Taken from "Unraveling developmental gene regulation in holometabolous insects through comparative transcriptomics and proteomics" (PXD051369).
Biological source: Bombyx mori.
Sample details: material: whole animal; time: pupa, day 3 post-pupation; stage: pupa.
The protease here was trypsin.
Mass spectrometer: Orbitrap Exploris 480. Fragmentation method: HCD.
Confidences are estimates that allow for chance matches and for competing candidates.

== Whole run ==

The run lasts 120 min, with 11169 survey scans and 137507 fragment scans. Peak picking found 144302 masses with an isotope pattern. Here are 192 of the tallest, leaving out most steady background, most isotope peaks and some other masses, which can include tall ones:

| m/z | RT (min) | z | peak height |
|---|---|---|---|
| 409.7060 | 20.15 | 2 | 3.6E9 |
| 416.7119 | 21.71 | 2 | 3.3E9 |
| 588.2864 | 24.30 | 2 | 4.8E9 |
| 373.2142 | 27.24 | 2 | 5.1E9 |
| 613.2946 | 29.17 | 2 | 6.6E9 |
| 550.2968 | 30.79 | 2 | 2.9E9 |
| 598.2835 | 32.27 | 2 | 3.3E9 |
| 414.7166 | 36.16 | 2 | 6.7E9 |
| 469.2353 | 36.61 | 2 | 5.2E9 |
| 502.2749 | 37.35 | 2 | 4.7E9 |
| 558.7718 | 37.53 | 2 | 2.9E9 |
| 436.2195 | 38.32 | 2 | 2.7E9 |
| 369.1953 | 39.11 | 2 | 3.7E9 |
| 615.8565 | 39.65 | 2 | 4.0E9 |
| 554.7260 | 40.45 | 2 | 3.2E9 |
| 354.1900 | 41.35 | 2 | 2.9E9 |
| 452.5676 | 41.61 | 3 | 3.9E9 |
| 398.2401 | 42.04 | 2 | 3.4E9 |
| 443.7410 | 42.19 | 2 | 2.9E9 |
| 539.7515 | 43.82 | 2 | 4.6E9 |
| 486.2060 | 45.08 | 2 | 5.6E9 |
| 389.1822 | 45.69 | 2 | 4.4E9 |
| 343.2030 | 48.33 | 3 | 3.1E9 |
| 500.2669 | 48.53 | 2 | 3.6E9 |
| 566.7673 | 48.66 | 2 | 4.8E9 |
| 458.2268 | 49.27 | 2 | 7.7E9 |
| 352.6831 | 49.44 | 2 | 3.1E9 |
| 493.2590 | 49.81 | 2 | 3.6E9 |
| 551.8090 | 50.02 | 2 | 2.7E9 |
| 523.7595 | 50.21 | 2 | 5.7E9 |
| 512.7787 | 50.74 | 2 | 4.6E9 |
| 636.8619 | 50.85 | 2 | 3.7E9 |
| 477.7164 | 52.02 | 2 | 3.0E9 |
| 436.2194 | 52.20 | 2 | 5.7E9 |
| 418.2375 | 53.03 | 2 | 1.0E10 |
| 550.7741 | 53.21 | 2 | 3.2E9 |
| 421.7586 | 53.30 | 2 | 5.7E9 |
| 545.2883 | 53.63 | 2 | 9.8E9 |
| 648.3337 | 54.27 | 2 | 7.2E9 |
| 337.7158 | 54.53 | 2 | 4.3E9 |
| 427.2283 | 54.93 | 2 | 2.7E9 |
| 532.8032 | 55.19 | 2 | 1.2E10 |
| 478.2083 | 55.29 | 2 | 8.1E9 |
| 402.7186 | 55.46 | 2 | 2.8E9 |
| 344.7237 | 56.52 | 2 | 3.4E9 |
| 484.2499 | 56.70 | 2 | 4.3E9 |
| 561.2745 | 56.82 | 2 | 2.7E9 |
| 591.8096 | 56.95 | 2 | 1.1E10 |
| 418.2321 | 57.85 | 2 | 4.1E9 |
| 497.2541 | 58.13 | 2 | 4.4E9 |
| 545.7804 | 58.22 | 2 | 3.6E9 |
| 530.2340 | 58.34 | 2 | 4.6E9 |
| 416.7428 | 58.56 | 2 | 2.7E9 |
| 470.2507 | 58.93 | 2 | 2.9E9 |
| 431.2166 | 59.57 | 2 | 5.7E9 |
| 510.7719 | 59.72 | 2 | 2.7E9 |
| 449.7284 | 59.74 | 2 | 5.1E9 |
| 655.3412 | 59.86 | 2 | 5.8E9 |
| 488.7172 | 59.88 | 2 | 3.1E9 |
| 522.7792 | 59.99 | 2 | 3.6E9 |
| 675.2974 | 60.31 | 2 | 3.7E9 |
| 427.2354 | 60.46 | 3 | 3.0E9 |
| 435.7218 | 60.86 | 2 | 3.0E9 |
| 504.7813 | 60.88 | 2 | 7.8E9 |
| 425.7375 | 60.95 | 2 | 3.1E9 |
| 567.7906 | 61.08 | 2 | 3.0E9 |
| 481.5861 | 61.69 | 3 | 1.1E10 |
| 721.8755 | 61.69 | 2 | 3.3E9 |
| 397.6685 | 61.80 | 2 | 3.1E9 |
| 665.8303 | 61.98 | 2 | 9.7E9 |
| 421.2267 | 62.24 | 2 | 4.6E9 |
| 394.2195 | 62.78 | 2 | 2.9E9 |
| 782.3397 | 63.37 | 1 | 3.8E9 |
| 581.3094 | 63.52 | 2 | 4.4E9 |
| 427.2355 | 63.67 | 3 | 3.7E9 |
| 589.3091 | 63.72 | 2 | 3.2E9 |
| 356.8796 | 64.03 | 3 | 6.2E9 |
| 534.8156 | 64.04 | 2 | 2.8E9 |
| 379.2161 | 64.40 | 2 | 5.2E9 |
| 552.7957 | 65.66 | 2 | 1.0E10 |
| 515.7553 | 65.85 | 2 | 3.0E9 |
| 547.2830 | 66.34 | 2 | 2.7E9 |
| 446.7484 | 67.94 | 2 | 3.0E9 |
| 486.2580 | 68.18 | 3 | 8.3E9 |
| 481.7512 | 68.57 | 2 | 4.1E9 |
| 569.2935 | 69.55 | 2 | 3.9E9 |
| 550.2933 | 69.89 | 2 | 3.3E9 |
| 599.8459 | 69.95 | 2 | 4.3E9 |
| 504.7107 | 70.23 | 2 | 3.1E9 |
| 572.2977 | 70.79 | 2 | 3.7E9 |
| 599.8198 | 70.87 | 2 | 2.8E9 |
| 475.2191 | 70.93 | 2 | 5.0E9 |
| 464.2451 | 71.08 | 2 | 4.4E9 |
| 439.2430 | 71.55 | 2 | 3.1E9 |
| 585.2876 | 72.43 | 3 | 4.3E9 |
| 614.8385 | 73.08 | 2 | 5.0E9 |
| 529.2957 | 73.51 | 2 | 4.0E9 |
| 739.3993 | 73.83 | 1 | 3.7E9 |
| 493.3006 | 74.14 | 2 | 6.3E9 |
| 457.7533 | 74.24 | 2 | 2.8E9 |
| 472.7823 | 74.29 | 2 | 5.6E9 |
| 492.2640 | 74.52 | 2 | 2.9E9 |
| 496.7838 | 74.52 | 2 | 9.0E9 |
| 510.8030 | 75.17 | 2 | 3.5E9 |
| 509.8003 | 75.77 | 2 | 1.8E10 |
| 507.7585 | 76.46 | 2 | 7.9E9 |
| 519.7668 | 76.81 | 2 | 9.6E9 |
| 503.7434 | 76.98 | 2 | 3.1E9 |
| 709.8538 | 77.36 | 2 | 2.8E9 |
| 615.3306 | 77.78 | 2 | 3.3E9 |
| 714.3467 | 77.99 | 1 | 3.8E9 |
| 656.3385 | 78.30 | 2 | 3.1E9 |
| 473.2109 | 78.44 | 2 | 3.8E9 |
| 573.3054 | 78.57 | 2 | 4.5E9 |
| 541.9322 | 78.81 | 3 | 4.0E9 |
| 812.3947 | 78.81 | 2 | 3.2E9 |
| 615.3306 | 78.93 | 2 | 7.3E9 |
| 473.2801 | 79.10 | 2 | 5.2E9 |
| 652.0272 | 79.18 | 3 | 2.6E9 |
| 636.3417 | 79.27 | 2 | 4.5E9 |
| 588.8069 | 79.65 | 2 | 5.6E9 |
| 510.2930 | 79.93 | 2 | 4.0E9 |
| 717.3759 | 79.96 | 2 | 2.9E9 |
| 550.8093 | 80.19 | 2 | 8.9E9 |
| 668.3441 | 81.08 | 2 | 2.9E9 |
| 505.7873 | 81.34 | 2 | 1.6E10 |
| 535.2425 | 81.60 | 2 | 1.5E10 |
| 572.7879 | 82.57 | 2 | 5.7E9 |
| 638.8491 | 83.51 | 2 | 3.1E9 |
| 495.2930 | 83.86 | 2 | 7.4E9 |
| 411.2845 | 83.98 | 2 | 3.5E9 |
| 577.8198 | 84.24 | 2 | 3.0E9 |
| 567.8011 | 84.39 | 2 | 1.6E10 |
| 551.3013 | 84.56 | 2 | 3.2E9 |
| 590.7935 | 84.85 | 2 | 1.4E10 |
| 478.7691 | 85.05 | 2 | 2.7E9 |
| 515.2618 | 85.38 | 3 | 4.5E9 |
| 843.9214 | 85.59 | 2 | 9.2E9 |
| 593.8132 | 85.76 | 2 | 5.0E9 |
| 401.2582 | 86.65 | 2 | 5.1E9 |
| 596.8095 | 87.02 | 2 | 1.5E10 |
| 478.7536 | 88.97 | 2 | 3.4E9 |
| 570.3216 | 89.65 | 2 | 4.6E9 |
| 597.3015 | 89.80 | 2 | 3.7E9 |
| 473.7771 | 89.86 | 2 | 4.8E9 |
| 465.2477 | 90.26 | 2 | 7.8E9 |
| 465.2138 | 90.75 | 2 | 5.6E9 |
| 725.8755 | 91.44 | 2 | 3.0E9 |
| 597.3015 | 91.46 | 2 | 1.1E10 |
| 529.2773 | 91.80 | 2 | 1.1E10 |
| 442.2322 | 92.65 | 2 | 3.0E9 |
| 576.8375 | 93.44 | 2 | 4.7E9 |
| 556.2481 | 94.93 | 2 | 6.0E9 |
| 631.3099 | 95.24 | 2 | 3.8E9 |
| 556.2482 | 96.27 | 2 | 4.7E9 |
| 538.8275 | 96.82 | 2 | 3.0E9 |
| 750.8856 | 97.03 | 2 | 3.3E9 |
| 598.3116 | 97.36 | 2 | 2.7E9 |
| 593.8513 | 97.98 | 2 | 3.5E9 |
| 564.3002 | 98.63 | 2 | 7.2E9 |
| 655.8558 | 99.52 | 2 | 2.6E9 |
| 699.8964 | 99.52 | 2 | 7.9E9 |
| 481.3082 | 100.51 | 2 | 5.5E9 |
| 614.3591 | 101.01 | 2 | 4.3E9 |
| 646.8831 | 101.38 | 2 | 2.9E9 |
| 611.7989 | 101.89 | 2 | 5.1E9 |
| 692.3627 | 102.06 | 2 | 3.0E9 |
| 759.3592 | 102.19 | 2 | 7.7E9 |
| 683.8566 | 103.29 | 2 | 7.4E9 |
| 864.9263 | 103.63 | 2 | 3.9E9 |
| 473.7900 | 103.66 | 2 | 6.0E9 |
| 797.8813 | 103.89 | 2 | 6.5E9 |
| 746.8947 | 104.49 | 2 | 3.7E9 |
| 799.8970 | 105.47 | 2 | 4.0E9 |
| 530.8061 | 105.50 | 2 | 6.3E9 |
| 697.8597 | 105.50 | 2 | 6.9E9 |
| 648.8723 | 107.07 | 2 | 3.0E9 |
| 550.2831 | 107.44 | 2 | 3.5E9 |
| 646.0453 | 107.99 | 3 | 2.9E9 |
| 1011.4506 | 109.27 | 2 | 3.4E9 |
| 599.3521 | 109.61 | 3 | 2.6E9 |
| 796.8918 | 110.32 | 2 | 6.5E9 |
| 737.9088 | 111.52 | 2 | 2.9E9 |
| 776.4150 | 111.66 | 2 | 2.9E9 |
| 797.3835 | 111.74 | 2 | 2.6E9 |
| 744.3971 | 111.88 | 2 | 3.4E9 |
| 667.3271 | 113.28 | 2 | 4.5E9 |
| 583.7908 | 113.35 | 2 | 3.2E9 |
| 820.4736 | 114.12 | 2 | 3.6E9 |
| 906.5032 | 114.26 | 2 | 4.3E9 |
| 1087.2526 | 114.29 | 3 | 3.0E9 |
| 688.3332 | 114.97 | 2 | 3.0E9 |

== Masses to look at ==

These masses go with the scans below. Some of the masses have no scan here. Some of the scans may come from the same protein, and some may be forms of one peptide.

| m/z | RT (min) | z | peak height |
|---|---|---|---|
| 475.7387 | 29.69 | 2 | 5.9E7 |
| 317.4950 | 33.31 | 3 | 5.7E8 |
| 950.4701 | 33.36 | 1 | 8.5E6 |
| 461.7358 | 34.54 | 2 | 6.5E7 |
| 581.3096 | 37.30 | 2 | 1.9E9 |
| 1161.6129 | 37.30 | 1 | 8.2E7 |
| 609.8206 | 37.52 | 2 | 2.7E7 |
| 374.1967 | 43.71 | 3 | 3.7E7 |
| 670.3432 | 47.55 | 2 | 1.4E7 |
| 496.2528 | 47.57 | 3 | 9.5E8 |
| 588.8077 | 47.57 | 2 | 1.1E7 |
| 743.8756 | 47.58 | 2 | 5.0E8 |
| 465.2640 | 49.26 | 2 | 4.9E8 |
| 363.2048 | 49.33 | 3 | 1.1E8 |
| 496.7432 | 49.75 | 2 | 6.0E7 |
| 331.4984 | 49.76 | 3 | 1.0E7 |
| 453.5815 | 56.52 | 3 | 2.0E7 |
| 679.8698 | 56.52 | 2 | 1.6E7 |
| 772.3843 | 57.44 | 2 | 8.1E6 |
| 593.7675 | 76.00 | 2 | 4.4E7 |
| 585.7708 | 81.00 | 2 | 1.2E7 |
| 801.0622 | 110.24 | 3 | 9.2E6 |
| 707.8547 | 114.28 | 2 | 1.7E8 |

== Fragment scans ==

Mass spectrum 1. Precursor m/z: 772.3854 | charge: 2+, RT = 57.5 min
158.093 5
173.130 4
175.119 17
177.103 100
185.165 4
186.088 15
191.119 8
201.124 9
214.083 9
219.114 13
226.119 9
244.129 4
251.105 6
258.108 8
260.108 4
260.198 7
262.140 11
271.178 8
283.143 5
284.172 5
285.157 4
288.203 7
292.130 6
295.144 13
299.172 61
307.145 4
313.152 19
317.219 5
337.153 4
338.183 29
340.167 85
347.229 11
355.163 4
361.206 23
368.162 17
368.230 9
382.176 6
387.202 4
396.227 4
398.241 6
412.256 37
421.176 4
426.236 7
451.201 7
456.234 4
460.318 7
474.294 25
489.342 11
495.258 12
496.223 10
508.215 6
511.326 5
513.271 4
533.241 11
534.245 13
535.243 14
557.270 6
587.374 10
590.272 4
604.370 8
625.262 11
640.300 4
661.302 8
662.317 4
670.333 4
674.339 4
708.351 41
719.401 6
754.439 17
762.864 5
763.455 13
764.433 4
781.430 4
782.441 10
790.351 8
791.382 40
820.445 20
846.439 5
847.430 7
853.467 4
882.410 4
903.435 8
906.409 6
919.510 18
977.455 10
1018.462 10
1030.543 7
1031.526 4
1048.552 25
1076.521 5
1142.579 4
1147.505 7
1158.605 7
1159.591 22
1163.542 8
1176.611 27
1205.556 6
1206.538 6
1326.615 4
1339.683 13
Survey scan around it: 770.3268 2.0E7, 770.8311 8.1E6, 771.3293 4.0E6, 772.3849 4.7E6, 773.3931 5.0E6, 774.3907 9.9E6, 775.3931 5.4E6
Annotation: 177.103 a1, 340.167 a2, 1176.611 y10, 1048.552 y9, 1159.591 y10-NH3, 820.445 y7, 919.510 y8, 368.162 b2, 1339.683 y11, 625.262 b4, 489.342 y4, 496.223 b3, 604.370 y5, 260.198 y2, 1158.605 y10-H2O, 1030.543 y9-H2O, 719.401 y6, 670.333 y11^2+, 421.176 int YQE, 1031.526 y9-NH3
Proposed peptide: [+57.0215]-FYQEVTDDKTLK
How sure: 80%
Other candidates: other 20%
Protein: Apolipophorins (A0A8R2AHC4), if the peptide is right

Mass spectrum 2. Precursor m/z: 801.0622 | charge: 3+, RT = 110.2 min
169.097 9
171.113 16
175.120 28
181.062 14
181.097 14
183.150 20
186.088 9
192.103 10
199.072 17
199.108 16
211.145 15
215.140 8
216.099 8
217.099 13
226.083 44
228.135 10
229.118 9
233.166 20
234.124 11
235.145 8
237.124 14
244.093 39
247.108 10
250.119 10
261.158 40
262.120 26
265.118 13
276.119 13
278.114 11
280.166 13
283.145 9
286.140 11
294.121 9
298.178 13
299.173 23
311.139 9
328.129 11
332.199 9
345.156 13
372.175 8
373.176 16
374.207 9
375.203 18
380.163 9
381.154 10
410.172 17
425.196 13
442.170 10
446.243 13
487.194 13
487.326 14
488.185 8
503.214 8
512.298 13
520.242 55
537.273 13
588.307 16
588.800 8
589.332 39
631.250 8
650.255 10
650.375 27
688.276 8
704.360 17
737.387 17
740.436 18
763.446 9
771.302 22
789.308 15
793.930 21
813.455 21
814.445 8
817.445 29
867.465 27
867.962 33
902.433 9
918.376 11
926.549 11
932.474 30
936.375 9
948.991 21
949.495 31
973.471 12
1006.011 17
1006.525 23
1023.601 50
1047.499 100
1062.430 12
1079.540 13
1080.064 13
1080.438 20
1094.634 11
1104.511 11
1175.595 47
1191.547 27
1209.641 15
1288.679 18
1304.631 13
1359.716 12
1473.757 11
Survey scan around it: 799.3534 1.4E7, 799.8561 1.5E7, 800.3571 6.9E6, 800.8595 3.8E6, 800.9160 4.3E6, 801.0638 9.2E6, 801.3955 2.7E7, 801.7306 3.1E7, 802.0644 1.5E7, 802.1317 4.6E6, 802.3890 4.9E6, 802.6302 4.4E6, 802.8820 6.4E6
Annotation: 1047.499 y9, 1175.595 y10, 226.083 b2-H2O, 589.332 y5, 244.093 b2, 867.962 y15^2+ iso1, 949.495 y16^2+ iso1, 932.474 y8, 817.445 y7, 175.120 y1, 867.465 y15^2+, 299.173 int LNA, 948.991 y16^2+, 793.930 y14^2+, 375.203 y3, 1288.679 y11, 737.387 y13^2+, 704.360 y6, 1006.011 y17^2+, 588.307 y10^2+, 487.194 b4-H2O, 446.243 int FLNA, 1079.540 y18^2+, 1359.716 y12, 1473.757 y13, 650.255 b5-H2O, 216.099 a2, 488.185 b4-NH3
Proposed peptide: ENFNYFLNALKN[+0.9840]DLDTLAER
How sure: 99%
Protein: Apolipophorins (A0A8R2AHC4)

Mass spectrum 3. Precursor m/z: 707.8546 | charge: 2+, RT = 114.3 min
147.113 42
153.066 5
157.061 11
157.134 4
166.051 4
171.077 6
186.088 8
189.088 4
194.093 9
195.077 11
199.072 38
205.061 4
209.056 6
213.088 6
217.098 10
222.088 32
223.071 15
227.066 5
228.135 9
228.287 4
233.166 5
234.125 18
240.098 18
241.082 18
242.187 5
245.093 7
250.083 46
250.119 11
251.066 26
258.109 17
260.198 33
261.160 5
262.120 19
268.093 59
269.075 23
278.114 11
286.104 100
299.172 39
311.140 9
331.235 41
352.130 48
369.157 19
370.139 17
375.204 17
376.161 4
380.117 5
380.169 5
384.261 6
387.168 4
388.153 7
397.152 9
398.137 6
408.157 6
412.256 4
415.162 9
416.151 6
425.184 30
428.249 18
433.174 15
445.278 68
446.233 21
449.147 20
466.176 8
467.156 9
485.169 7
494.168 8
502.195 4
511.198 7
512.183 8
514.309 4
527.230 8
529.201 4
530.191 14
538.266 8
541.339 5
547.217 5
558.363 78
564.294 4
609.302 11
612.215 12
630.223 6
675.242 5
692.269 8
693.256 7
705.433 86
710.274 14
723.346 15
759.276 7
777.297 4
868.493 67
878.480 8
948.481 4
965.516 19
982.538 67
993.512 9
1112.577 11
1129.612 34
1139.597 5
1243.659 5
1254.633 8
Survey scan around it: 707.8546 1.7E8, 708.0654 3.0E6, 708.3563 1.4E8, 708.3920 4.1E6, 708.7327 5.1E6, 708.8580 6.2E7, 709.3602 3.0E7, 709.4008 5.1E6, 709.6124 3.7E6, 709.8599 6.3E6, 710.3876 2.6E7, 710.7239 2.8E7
Annotation: 286.104 b2, 705.433 y6, 558.363 y5, 445.278 y4, 982.538 y8, 868.493 y7, 268.093 b2-H2O, 147.113 y1, 331.235 y3, 299.172 int LNA, 1129.612 y9, 260.198 y2, 425.184 int FNY, 269.075 b2-NH3, 262.120 int NF, 965.516 y8-NH3, 234.125 int NF-CO, 428.249 y4-NH3, 258.109 a2, 375.204 int FLN, 433.174 b3, 530.191 b4-NH3, 710.274 b5, 1112.577 y9-NH3, 278.114 int NY, 250.119 int NY-CO, 228.135 int LN, 415.162 b3-H2O, 311.140 int YF, 692.269 b5-H2O, 186.088 int NA, 538.266 int NYFL, 693.256 b5-NH3, 416.151 b3-NH3, 547.217 b4, 242.187 y2-H2O, 1243.659 y10, 261.160 int FL, 541.339 y5-NH3, 233.166 int FL-CO, 376.161 int NFN, 529.201 b4-H2O, 412.256 int LNAL
Proposed peptide: [+42.0106]-ENFNYFLNALK
How sure: 80%
Other candidates: other 20%
Protein: Apolipophorins (A0A8R2AHC4), if the peptide is right

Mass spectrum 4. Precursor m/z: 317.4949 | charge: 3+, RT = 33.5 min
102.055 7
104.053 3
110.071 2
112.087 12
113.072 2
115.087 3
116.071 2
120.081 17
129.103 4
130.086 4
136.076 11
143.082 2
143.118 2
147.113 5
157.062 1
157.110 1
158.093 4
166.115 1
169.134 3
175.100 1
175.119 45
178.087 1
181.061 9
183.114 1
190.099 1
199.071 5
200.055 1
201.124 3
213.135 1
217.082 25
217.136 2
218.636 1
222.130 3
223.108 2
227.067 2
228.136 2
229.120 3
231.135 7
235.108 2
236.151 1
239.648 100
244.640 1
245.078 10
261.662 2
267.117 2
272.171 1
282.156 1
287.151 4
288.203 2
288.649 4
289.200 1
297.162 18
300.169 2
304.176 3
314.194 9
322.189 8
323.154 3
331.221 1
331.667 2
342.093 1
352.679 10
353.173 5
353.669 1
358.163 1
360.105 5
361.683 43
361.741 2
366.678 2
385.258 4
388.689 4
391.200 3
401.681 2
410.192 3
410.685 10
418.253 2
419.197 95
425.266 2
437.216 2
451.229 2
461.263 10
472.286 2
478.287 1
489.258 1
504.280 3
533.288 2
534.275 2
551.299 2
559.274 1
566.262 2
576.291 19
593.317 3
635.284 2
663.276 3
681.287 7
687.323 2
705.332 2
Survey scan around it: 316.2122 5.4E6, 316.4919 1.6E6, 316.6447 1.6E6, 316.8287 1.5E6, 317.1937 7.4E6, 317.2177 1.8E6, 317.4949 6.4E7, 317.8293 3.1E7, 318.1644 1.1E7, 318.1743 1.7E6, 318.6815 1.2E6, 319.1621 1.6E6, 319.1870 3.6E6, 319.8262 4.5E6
Annotation: 239.648 y3^2+, 419.197 y6^2+, 175.119 y1, 361.683 y5^2+, 217.082 int DE-CO, 576.291 y4-NH3, 297.162 y4^2+, 120.081 imm F, 112.087 imm R-NH3, 245.078 int DE, 461.263 y3-NH3, 410.685 y6-NH3^2+, 352.679 y5-H2O^2+, 314.194 y2-NH3, 231.135 y3-NH3^2+, 102.055 imm E, 360.105 int DED, 353.173 y5-NH3^2+, 288.649 y4-NH3^2+, 158.093 y1-NH3, 201.124 a2, 229.120 b2, 410.192 y6-H2O^2+, 304.176 int FR, 593.317 y4, 705.332 y5-NH3, 227.067 int DE-H2O, 478.287 y3, 331.221 y2, 342.093 int DED-H2O, 157.110 y1-H2O, 358.163 b3, 166.115 y2^2+
Proposed peptide: IDEDFRR
How sure: 99%
Protein: Apolipophorins (A0A8R2AHC4)

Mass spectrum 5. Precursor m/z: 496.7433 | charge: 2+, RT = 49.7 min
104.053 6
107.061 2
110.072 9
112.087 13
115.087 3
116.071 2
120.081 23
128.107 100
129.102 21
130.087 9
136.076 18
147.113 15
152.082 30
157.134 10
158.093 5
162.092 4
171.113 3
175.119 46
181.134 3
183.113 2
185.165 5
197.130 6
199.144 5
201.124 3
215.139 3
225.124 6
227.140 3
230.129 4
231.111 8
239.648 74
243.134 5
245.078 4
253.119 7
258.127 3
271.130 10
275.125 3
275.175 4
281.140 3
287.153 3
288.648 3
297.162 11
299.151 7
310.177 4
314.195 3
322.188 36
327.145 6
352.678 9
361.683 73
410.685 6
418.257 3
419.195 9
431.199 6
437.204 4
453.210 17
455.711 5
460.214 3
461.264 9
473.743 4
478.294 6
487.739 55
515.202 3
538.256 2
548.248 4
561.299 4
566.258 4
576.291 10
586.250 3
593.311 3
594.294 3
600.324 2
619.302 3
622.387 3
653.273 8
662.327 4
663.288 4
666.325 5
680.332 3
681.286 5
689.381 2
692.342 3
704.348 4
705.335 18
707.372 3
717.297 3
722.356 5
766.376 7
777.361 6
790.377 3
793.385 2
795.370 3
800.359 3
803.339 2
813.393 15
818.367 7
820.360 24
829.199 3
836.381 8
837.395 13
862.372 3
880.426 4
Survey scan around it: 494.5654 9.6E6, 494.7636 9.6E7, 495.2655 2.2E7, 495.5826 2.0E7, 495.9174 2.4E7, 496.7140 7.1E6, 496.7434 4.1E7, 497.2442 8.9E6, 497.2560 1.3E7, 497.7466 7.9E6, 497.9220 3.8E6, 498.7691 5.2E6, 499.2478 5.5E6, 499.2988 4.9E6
Compared with scan 4, this peptide measures about 42.01 Da heavier. Shared peaks include that scan's y1, y3, y4, y4^2+, y5^2+ and y6^2+. Moved by the same mass: scan 4's b2 to 271.130.
Annotation: 128.107 a1, 361.683 y5^2+, 487.739 parent-H2O^2+, 175.119 y1, 820.360 y6-NH3, 120.081 imm F, 705.335 y5-NH3, 837.395 y6, 112.087 imm R-NH3, 297.162 y4^2+, 271.130 b2, 576.291 y4-NH3, 419.195 y6^2+, 352.678 y5-H2O^2+, 461.264 y3-NH3, 253.119 b2-H2O, 818.367 b6, 410.685 y6-NH3^2+, 478.294 y3, 722.356 y5, 243.134 a2, 158.093 y1-NH3, 245.078 int DE, 704.348 y5-H2O, 548.248 int EDFR, 800.359 b6-H2O, 515.202 b4, 314.195 y2-NH3, 288.648 y4-NH3^2+, 790.377 a6, 593.311 y4
Proposed peptide: [+42.0106]-IDEDFRR
How sure: 85%
Other candidates: other 15%
Protein: Apolipophorins (A0A8R2AHC4)

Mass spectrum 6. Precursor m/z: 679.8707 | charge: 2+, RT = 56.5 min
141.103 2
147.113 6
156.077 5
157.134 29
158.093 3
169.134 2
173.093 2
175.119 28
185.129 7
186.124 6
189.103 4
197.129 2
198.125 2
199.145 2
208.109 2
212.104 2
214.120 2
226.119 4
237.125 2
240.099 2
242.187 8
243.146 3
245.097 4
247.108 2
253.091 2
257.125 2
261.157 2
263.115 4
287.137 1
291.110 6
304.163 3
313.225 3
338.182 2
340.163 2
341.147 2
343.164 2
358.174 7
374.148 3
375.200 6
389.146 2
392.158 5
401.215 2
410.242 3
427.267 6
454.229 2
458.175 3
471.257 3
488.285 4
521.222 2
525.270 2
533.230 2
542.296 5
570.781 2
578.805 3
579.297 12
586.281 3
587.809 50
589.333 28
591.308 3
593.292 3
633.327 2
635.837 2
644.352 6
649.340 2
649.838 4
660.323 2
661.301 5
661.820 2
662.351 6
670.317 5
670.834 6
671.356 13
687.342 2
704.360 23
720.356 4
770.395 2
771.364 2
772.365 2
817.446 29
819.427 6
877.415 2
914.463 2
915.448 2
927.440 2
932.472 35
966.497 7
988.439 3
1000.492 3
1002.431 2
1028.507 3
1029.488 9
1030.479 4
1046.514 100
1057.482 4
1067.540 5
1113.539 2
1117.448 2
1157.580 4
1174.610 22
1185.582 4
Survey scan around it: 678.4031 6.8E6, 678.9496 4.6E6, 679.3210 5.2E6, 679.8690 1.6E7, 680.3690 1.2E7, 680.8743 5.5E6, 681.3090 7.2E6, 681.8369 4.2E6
Compared with scan 2, the neutral mass is about 1042.44 Da lighter. Shared peaks include that scan's y1, y3, y5, y6, y7 and y8.
Annotation: 1046.514 y9, 587.809 y10^2+, 932.472 y8, 157.134 a2, 817.446 y7, 589.333 y5, 175.119 y1, 704.360 y6, 1174.610 y10, 671.356 parent-NH3^2+, 579.297 y10-NH3^2+, 1029.488 y9-NH3, 242.187 int LK, 185.129 b2, 358.174 y3-NH3, 375.200 y3, 644.352 y11^2+, 427.267 b4, 542.296 b5, 1157.580 y10-NH3, 488.285 y4, 243.146 int KN, 304.163 y2, 158.093 y1-NH3, 410.242 b4-NH3, 471.257 y4-NH3, 1028.507 y9-H2O, 578.805 y10-H2O^2+, 313.225 b3, 343.164 int NDL, 525.270 b5-NH3, 915.448 y8-NH3, 914.463 y8-H2O, 635.837 y11-NH3^2+, 287.137 y2-NH3
Proposed peptide: ALKNDLDTLAER
How sure: 99%
Protein: Apolipophorins (A0A8R2AHC4)

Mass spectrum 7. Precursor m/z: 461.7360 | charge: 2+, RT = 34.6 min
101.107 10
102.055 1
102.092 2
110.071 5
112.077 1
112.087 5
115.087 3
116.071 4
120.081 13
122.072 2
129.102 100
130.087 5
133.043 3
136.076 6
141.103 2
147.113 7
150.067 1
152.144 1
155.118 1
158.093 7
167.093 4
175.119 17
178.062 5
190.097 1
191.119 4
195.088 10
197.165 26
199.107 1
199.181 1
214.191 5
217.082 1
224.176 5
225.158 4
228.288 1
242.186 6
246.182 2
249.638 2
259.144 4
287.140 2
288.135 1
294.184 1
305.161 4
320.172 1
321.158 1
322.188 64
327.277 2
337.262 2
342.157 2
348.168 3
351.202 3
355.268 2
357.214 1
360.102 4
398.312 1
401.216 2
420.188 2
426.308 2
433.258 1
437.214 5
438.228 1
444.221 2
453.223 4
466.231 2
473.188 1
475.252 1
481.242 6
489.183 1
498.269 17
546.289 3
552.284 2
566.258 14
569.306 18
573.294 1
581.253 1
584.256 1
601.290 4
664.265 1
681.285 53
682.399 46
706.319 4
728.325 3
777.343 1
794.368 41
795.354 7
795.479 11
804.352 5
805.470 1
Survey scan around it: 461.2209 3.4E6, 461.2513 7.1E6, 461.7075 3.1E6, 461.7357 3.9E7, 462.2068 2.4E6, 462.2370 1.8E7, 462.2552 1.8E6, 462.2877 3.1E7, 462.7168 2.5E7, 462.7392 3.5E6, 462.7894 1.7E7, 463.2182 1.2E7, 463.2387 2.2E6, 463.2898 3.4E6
Annotation: 322.188 y2, 681.285 y5, 794.368 y6, 175.119 y1, 566.258 y4, 120.081 imm F, 101.107 a1, 158.093 y1-NH3, 242.186 b2, 224.176 b2-H2O, 214.191 a2, 112.087 imm R-NH3, 437.214 y3, 305.161 y2-NH3, 601.290 b5, 453.223 parent-NH3^2+, 360.102 int DED, 225.158 b2-NH3, 420.188 y3-NH3, 102.055 imm E, 473.188 int IDED, 584.256 b5-NH3, 357.214 b3, 777.343 y6-NH3, 664.265 y5-NH3
Proposed peptide: KIDEDFR
How sure: 99%
Protein: Apolipophorins (A0A8R2AHC4)

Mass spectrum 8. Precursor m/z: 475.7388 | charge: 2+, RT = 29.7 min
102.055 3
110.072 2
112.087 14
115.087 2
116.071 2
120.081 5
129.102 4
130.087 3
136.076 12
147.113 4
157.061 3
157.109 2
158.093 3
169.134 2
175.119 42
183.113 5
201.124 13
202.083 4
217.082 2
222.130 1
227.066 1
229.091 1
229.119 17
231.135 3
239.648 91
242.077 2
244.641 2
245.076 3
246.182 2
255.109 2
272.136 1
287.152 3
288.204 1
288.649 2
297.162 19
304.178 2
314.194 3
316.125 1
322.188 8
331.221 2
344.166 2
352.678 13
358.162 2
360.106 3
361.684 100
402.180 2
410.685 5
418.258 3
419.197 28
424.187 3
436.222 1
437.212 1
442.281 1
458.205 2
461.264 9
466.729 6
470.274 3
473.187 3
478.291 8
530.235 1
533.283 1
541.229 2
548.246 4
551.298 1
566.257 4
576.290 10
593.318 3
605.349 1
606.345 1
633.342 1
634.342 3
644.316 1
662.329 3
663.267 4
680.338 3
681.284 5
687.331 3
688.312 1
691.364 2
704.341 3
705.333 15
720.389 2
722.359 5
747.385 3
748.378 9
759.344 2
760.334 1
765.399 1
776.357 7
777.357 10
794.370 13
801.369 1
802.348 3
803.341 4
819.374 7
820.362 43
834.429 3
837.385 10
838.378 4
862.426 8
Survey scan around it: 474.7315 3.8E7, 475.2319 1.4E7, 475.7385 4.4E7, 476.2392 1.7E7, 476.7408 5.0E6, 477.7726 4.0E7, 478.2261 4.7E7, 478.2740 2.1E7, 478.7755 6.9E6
The same neutral mass as scan 4, in a different charge state, but 4 min earlier. The peaks in common include scan 4's b3, y1, y2, y3, y4, y4^2+, y5^2+ and y6^2+.
Annotation: 361.684 y5^2+, 820.362 y6-NH3, 175.119 y1, 419.197 y6^2+, 297.162 y4^2+, 229.119 b2, 705.333 y5-NH3, 112.087 imm R-NH3, 352.678 y5-H2O^2+, 201.124 a2, 837.385 y6, 576.290 y4-NH3, 461.264 y3-NH3, 478.291 y3, 776.357 b6, 819.374 y6-H2O, 722.359 y5, 410.685 y6-NH3^2+, 120.081 imm F, 548.246 int EDFR, 360.106 int DED, 245.076 int DE, 102.055 imm E, 593.318 y4, 314.194 y2-NH3, 473.187 b4, 158.093 y1-NH3, 304.178 int FR, 157.109 y1-H2O, 358.162 b3, 217.082 int DE-CO, 288.649 y4-NH3^2+, 331.221 y2, 227.066 int DE-H2O
Proposed peptide: IDEDFRR
How sure: 98%
Protein: Apolipophorins (A0A8R2AHC4)

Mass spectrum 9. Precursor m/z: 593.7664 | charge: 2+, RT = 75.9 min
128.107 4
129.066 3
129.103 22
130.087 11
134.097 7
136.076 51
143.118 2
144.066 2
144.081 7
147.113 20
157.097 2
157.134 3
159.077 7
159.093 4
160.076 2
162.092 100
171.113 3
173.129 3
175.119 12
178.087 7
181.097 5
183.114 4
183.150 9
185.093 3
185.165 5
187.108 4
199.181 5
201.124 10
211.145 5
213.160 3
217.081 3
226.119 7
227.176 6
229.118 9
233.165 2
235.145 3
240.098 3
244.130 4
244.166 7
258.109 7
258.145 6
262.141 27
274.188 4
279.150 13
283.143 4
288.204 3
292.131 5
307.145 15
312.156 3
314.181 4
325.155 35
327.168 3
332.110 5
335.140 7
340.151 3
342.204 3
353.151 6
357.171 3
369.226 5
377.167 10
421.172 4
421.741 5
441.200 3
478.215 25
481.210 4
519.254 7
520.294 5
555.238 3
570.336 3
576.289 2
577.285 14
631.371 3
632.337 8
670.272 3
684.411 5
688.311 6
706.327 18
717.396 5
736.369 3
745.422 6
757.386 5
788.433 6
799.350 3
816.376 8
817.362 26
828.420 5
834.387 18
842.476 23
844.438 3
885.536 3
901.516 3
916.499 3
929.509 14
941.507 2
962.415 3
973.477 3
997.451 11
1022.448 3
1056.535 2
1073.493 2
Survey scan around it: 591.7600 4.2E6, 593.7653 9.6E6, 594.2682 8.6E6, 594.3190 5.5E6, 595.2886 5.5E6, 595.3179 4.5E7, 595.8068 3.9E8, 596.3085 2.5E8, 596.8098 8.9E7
Annotation: 162.092 a1, 136.076 imm Y, 325.155 a2, 262.141 y2, 817.362 y7-NH3, 478.215 y4, 129.103 y1-H2O, 147.113 y1, 834.387 y7, 706.327 y6, 577.285 y5, 997.451 y8, 130.087 y1-NH3, 377.167 y3, 201.124 int VT, 229.118 int EV, 816.376 y7-H2O, 258.109 int QE, 335.140 b2-H2O, 688.311 y6-H2O, 353.151 b2, 332.110 int TDD, 292.131 int YQ, 244.130 y2-H2O, 183.114 int VT-H2O, 421.172 int YQE, 481.210 b3, 217.081 int TD, 240.098 int QE-H2O, 173.129 int VT-CO
Proposed peptide: [+42.0106]-FYQEVTDDK
How sure: 85%
Other candidates: other 15%
Protein: Apolipophorins (A0A8R2AHC4)

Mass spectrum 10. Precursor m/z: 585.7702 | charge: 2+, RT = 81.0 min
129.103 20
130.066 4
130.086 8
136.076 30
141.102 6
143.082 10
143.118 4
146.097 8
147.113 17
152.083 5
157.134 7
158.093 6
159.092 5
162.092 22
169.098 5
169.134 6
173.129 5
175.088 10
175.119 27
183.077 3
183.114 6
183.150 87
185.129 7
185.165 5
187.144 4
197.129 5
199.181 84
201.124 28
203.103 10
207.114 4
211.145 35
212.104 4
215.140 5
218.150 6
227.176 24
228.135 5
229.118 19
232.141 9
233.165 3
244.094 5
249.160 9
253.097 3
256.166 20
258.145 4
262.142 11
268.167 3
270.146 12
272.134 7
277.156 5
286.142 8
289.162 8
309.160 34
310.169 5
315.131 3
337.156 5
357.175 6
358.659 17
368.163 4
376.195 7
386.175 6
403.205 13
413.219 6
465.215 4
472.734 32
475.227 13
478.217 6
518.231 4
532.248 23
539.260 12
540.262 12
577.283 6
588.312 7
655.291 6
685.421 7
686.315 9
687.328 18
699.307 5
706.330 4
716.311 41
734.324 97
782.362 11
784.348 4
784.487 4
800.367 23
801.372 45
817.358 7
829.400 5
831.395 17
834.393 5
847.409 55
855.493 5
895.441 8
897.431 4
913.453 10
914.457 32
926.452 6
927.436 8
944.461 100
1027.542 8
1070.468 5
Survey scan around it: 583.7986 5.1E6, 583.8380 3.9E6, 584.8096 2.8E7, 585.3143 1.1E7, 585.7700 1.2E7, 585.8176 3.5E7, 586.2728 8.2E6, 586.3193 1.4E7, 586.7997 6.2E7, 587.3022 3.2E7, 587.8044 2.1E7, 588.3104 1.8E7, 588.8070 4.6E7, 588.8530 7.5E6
Annotation: 309.160 a2, 136.076 imm Y, 129.103 y1-H2O, 147.113 y1, 262.142 y2, 130.086 y1-NH3, 146.097 a1, 817.358 y7-NH3, 478.217 y4, 577.283 y5, 337.156 b2, 834.393 y7, 706.330 y6, 465.215 b3
Proposed peptide: [+26.0157]-FYQEVTDDK
How sure: 35%
Other candidates: other 65%
Protein: Apolipophorins (A0A8R2AHC4), if the peptide is right

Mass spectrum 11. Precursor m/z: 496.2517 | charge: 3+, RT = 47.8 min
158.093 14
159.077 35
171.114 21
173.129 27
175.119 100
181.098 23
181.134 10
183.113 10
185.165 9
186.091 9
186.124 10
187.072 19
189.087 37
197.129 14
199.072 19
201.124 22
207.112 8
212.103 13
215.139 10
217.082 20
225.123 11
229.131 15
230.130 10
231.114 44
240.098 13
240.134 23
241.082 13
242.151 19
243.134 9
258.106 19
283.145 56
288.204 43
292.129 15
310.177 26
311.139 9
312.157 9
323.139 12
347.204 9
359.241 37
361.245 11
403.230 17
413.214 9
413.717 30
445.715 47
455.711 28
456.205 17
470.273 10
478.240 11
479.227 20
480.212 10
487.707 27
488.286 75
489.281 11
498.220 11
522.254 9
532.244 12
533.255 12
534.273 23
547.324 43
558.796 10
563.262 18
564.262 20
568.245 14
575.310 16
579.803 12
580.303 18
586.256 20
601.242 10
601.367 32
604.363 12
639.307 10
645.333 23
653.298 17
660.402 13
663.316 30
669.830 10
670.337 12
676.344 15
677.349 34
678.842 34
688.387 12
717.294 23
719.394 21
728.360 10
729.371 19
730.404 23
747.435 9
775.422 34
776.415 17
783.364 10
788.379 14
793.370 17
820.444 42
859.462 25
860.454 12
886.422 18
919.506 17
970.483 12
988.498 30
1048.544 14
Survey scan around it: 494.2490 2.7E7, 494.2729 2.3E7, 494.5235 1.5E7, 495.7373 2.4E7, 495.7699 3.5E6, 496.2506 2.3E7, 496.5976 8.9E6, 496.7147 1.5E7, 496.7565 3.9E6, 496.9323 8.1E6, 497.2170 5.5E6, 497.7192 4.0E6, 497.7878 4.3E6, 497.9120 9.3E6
Annotation: 283.145 a2, 820.444 y7, 719.394 y6, 580.303 y10-NH3^2+, 919.506 y8, 1048.544 y9, 568.245 b4, 579.803 y10-H2O^2+, 670.337 y11^2+, 604.363 y5, 361.245 y3, 311.139 b2
Proposed peptide: FYQEVTDDKTLK
How sure: 90%
Protein: Apolipophorins (A0A8R2AHC4)
Probably mixed in: LQEKEEEIEAIR (3+), giving 175.119 y1, 242.151 b2, 288.204 y2, 359.241 y3, 488.286 y4, 601.367 y5, 730.404 y6, 988.498 y8

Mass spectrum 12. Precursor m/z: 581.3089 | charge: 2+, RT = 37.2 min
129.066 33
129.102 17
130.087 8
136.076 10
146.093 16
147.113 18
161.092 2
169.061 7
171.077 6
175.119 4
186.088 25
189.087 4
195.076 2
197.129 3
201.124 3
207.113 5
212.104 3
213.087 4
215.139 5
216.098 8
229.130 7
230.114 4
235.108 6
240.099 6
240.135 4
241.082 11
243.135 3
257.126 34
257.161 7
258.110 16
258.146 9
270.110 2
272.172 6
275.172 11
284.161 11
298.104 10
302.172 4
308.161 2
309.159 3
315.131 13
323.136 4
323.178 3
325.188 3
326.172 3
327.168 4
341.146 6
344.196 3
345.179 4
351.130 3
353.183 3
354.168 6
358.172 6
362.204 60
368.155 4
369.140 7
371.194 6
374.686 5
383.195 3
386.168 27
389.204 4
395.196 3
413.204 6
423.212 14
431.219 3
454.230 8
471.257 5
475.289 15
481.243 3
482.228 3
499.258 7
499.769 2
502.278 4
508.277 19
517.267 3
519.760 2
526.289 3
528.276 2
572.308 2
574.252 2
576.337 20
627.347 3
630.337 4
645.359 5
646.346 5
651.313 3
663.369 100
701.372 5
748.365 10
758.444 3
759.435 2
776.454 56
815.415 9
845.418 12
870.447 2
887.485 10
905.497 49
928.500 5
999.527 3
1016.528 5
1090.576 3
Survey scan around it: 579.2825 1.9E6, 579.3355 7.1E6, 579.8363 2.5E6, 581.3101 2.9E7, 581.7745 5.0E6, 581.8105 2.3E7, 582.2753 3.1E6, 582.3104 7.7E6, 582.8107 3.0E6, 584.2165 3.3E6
Annotation: 663.369 y6, 362.204 y3, 776.454 y7, 905.497 y8, 257.126 b3, 129.066 b2, 386.168 b4, 186.088 int GQ, 576.337 y5, 508.277 y9-H2O^2+, 147.113 y1, 129.102 y1-H2O, 258.110 int QE, 475.289 y4, 315.131 int GQE, 275.172 y2, 284.161 int IST-H2O, 887.485 y8-H2O, 258.146 y2-NH3, 130.087 y1-NH3, 216.098 int SQ, 369.140 b4-NH3, 229.130 a3, 257.161 y2-H2O, 171.077 int ST-H2O, 371.194 int QEI, 358.172 a4, 240.099 b3-NH3, 215.139 int TI, 645.359 y6-H2O, 1016.528 y9-NH3, 646.346 y6-NH3, 368.155 b4-H2O, 345.179 y3-NH3, 302.172 int IST, 189.087 int ST, 230.114 int QE-CO, 389.204 int STIS, 482.228 b5-NH3, 243.135 int EI, 1090.576 y10, 758.444 y7-H2O, 353.183 int QEI-H2O, 201.124 int IS, 481.243 b5-H2O, 197.129 int TI-H2O, 344.196 y3-H2O, 161.092 int ST-CO, 572.308 parent-H2O^2+
Proposed peptide: AGQEISTISQK
How sure: 99%
Protein: Apolipophorins (A0A8R2AHC4)
Probably mixed in: YALNAQAQQR (2+), giving 175.119 y1, 235.108 b2, 502.278 y4, 630.337 y5, 701.372 y6, 815.415 y7, 928.500 y8

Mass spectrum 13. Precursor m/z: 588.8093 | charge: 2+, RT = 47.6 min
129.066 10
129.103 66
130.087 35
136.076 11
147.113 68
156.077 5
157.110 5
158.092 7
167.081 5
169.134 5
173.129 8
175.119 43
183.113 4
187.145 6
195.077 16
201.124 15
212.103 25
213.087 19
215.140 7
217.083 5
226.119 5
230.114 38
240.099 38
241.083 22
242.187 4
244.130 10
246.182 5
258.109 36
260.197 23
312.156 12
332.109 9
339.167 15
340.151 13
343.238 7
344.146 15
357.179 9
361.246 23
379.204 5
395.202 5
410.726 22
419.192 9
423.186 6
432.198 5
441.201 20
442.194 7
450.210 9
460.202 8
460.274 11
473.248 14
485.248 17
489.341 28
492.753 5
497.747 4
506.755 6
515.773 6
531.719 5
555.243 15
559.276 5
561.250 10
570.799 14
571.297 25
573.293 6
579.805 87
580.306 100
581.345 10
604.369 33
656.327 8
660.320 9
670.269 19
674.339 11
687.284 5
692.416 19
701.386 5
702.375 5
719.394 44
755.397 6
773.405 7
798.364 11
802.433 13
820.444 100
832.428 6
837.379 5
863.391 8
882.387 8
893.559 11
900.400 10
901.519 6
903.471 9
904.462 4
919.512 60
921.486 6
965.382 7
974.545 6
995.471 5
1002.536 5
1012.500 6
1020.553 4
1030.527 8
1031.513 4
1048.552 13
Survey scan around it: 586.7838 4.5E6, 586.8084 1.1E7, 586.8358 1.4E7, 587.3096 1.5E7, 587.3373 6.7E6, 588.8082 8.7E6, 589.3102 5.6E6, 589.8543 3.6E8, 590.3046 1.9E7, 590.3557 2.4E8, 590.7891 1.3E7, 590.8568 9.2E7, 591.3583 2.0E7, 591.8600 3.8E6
Relative to scan 11, this peptide measures about 310.13 Da lighter. The two peak together, so the shorter may have broken off the longer in the ion source. The peaks in common include that scan's y3, y5, y6, y7, y8 and y9. Moved by the same mass: that scan's b4 to 258.109 (b2 here).
Annotation: 820.444 y7, 580.306 parent-H2O^2+ iso1, 579.805 parent-H2O^2+, 147.113 y1, 129.103 y1-H2O, 919.512 y8, 719.394 y6, 230.114 a2, 240.099 b2-H2O, 258.109 b2, 130.087 y1-NH3, 604.369 y5, 489.341 y4, 260.197 y2, 361.246 y3, 410.726 y7^2+, 241.083 b2-NH3, 441.201 b4-NH3, 670.269 b6-H2O, 339.167 b3-H2O, 555.243 b5-H2O, 201.124 int VT, 802.433 y7-H2O, 340.151 b3-NH3, 1048.552 y9, 798.364 b7-H2O, 900.400 b8-NH3, 244.130 int DK, 332.109 int TDD, 357.179 b3, 450.210 b8-H2O^2+, 460.202 int TDDK, 173.129 int VT-CO, 343.238 y3-H2O, 215.140 int TL, 506.755 b9-H2O^2+, 1012.500 b9-H2O, 187.145 int TL-CO, 515.773 y9-H2O^2+, 701.386 y6-H2O, 702.375 y6-NH3, 217.083 int TD, 183.113 int VT-H2O, 242.187 y2-H2O
Proposed peptide: QEVTDDKTLK
How sure: 99%
Protein: Apolipophorins (A0A8R2AHC4)

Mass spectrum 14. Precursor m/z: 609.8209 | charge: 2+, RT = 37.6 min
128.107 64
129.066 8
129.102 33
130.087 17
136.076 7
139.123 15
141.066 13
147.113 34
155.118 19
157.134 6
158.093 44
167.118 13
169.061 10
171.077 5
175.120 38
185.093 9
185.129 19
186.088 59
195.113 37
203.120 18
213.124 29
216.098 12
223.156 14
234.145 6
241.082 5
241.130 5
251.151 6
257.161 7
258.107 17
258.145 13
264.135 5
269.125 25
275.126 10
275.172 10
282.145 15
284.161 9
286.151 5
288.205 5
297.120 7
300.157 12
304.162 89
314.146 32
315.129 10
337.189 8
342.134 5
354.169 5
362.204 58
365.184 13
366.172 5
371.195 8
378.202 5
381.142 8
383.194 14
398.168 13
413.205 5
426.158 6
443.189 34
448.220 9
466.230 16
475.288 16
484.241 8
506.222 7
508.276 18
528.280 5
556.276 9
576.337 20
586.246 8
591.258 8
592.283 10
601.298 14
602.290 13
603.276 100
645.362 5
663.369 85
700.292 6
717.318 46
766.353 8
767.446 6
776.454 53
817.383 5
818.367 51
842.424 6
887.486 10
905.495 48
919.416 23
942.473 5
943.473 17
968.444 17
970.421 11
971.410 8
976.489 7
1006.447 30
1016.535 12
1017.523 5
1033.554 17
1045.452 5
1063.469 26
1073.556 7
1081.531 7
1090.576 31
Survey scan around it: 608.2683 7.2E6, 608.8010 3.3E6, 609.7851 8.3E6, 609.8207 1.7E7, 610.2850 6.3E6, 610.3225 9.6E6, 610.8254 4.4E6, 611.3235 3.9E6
Compared with scan 12, the neutral mass is about 57.02 Da heavier. Shared peaks include that scan's y2, y3, y4, y5, y6, y7, y8 and y10. Moved by the same mass: scan 12's b2 to 186.088, b3 to 314.146, b4 to 443.189.
Annotation: 663.369 y6, 186.088 b2, 362.204 y3, 776.454 y7, 905.495 y8, 158.093 a2, 147.113 y1, 443.189 b4, 129.102 y1-H2O, 314.146 b3, 1090.576 y10, 576.337 y5, 508.276 y9-H2O^2+, 130.087 y1-NH3, 1033.554 y9, 475.288 y4, 258.145 y2-NH3, 1016.535 y9-NH3, 315.129 int GQE, 275.172 y2, 887.486 y8-H2O, 556.276 b5, 129.066 b1, 371.195 int QEI, 1073.556 y10-NH3, 257.161 y2-H2O, 297.120 b3-NH3, 426.158 b4-NH3, 286.151 a3, 645.362 y6-H2O, 528.280 a5
Proposed peptide: [+57.0215]-AGQEISTISQK
How sure: 85%
Other candidates: other 15%
Protein: Apolipophorins (A0A8R2AHC4)

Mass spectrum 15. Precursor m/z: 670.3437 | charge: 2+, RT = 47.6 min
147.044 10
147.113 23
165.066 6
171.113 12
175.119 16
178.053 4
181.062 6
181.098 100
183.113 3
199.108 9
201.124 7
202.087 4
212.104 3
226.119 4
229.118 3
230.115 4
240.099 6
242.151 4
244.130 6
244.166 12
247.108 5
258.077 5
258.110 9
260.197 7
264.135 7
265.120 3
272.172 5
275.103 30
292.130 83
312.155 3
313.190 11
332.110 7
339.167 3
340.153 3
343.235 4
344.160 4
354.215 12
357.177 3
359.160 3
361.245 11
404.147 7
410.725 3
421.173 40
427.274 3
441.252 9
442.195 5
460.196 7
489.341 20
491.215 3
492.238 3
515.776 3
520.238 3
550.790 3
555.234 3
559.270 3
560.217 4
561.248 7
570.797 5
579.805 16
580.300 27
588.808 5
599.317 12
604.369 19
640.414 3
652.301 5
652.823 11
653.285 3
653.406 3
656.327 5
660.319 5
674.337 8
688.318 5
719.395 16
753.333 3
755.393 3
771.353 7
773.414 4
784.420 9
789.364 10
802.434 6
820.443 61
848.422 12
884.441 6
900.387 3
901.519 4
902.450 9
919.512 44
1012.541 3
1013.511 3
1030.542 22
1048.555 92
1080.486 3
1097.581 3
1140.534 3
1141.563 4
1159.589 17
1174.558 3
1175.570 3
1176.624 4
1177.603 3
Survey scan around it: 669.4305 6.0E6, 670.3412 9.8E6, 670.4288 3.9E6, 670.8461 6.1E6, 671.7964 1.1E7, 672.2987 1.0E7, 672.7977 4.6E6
Against scan 11, the neutral mass is about 147.06 Da lighter. The two peak together, so the shorter may have broken off the longer in the ion source. Recurring here: scan 11's y3, y5, y6, y7, y8 and y9.
Annotation: 1048.555 y9, 292.130 b2, 820.443 y7, 919.512 y8, 421.173 b3, 275.103 b2-NH3, 580.300 y10-NH3^2+, 147.113 y1, 1030.542 y9-H2O, 489.341 y4, 604.369 y5, 1159.589 y10-NH3, 579.805 y10-H2O^2+, 719.395 y6, 361.245 y3, 258.110 int QE, 264.135 a2, 332.110 int TDD, 404.147 b3-NH3, 260.197 y2, 201.124 int VT, 244.130 int DK, 240.099 int QE-H2O, 802.434 y7-H2O, 588.808 y10^2+, 230.115 int QE-CO, 343.235 y3-H2O, 1176.624 y10, 1080.486 b9, 515.776 y9-H2O^2+, 520.238 b4, 357.177 int QEV, 410.725 y7^2+, 339.167 int QEV-H2O, 229.118 int EV, 1175.570 b10-H2O, 183.113 int VT-H2O
Proposed peptide: YQEVTDDKTLK
How sure: 99%
Protein: Apolipophorins (A0A8R2AHC4)

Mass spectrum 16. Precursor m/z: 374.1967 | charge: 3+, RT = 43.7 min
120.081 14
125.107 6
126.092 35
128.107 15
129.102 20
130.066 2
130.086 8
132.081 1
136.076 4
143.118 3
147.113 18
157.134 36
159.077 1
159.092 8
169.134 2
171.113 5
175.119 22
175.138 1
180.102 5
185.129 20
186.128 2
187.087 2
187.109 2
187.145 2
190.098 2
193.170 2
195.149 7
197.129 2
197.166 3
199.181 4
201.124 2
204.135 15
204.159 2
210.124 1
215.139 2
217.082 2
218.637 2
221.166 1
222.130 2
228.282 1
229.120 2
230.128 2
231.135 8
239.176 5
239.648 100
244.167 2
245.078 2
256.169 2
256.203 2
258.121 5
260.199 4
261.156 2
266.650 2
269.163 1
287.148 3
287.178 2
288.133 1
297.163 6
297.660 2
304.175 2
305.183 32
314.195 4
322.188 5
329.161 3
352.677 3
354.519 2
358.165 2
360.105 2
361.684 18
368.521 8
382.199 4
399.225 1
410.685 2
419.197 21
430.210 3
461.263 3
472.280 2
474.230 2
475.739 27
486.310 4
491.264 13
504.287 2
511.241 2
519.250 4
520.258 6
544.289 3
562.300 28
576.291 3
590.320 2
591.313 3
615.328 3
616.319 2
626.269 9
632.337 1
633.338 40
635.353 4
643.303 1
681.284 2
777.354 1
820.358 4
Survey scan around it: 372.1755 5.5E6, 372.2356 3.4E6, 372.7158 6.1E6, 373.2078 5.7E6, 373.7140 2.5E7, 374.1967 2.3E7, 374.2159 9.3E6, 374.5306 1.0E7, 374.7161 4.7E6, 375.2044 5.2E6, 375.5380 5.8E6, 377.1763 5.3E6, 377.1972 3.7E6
Compared with scan 5, this peptide measures about 128.10 Da heavier. Recurring here: scan 5's y1, y4^2+, y5^2+ and y6^2+. Moved by the same mass: that scan's b2 to 399.225 (b3 here).
Annotation: 239.648 y3^2+, 475.739 y7^2+, 175.119 y1, 419.197 y6^2+, 361.684 y5^2+, 120.081 imm F, 626.269 b5-NH3, 368.521 parent-NH3^3+, 231.135 y3-NH3^2+, 297.163 y4^2+, 171.113 b1, 820.358 y6-NH3, 314.195 y2-NH3, 382.199 b3-NH3, 143.118 a1, 461.263 y3-NH3, 576.291 y4-NH3, 352.677 y5-H2O^2+, 410.685 y6-NH3^2+, 256.203 a2, 511.241 b4-NH3, 360.105 int DED, 399.225 b3
Proposed peptide: [+42.0106]-KIDEDFRR
How sure: 70%
Other candidates: K[+42.0106]IDEDFRR 20%
Protein: Apolipophorins (A0A8R2AHC4)

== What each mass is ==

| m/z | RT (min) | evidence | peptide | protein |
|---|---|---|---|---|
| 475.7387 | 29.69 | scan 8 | IDEDFRR | Apolipophorins (A0A8R2AHC4) |
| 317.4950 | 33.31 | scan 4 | IDEDFRR | Apolipophorins (A0A8R2AHC4) |
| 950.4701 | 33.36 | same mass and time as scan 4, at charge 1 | IDEDFRR | Apolipophorins (A0A8R2AHC4) |
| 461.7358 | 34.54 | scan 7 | KIDEDFR | Apolipophorins (A0A8R2AHC4) |
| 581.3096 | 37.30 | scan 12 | AGQEISTISQK | Apolipophorins (A0A8R2AHC4) |
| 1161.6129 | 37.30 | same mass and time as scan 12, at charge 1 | AGQEISTISQK | Apolipophorins (A0A8R2AHC4) |
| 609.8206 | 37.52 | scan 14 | [+57.0215]-AGQEISTISQK | Apolipophorins (A0A8R2AHC4) |
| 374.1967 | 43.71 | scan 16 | [+42.0106]-KIDEDFRR (site uncertain) | Apolipophorins (A0A8R2AHC4) |
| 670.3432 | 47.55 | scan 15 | YQEVTDDKTLK | Apolipophorins (A0A8R2AHC4) |
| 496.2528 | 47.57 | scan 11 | FYQEVTDDKTLK | Apolipophorins (A0A8R2AHC4) |
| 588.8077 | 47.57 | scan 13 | QEVTDDKTLK | Apolipophorins (A0A8R2AHC4) |
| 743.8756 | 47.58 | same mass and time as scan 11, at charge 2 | FYQEVTDDKTLK | Apolipophorins (A0A8R2AHC4) |
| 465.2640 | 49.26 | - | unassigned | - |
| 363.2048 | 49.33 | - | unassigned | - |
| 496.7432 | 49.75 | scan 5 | [+42.0106]-IDEDFRR | Apolipophorins (A0A8R2AHC4) |
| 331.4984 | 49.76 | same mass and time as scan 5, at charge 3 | [+42.0106]-IDEDFRR | Apolipophorins (A0A8R2AHC4) |
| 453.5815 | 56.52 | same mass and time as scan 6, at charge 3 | ALKNDLDTLAER | Apolipophorins (A0A8R2AHC4) |
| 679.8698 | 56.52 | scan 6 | ALKNDLDTLAER | Apolipophorins (A0A8R2AHC4) |
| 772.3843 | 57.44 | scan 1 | [+57.0215]-FYQEVTDDKTLK (uncertain) | Apolipophorins (A0A8R2AHC4), if the peptide is right |
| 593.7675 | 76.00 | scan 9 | [+42.0106]-FYQEVTDDK | Apolipophorins (A0A8R2AHC4) |
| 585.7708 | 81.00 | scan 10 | [+26.0157]-FYQEVTDDK (only a guess) | Apolipophorins (A0A8R2AHC4), if the peptide is right |
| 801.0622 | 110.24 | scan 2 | ENFNYFLNALKN[+0.9840]DLDTLAER | Apolipophorins (A0A8R2AHC4) |
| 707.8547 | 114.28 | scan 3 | [+42.0106]-ENFNYFLNALK (uncertain) | Apolipophorins (A0A8R2AHC4), if the peptide is right |

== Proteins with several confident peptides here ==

- Scans 2, 4, 5, 6, 7, 8, 9, 11, 12, 13, 14, 15 and 16: 10 peptides of Apolipophorins (A0A8R2AHC4). These scans cover residues 2383-2402, 2410-2420, 2427-2434 and 2439-2450 of its 3317 residues. Scans 1, 3 and 10 may belong here too.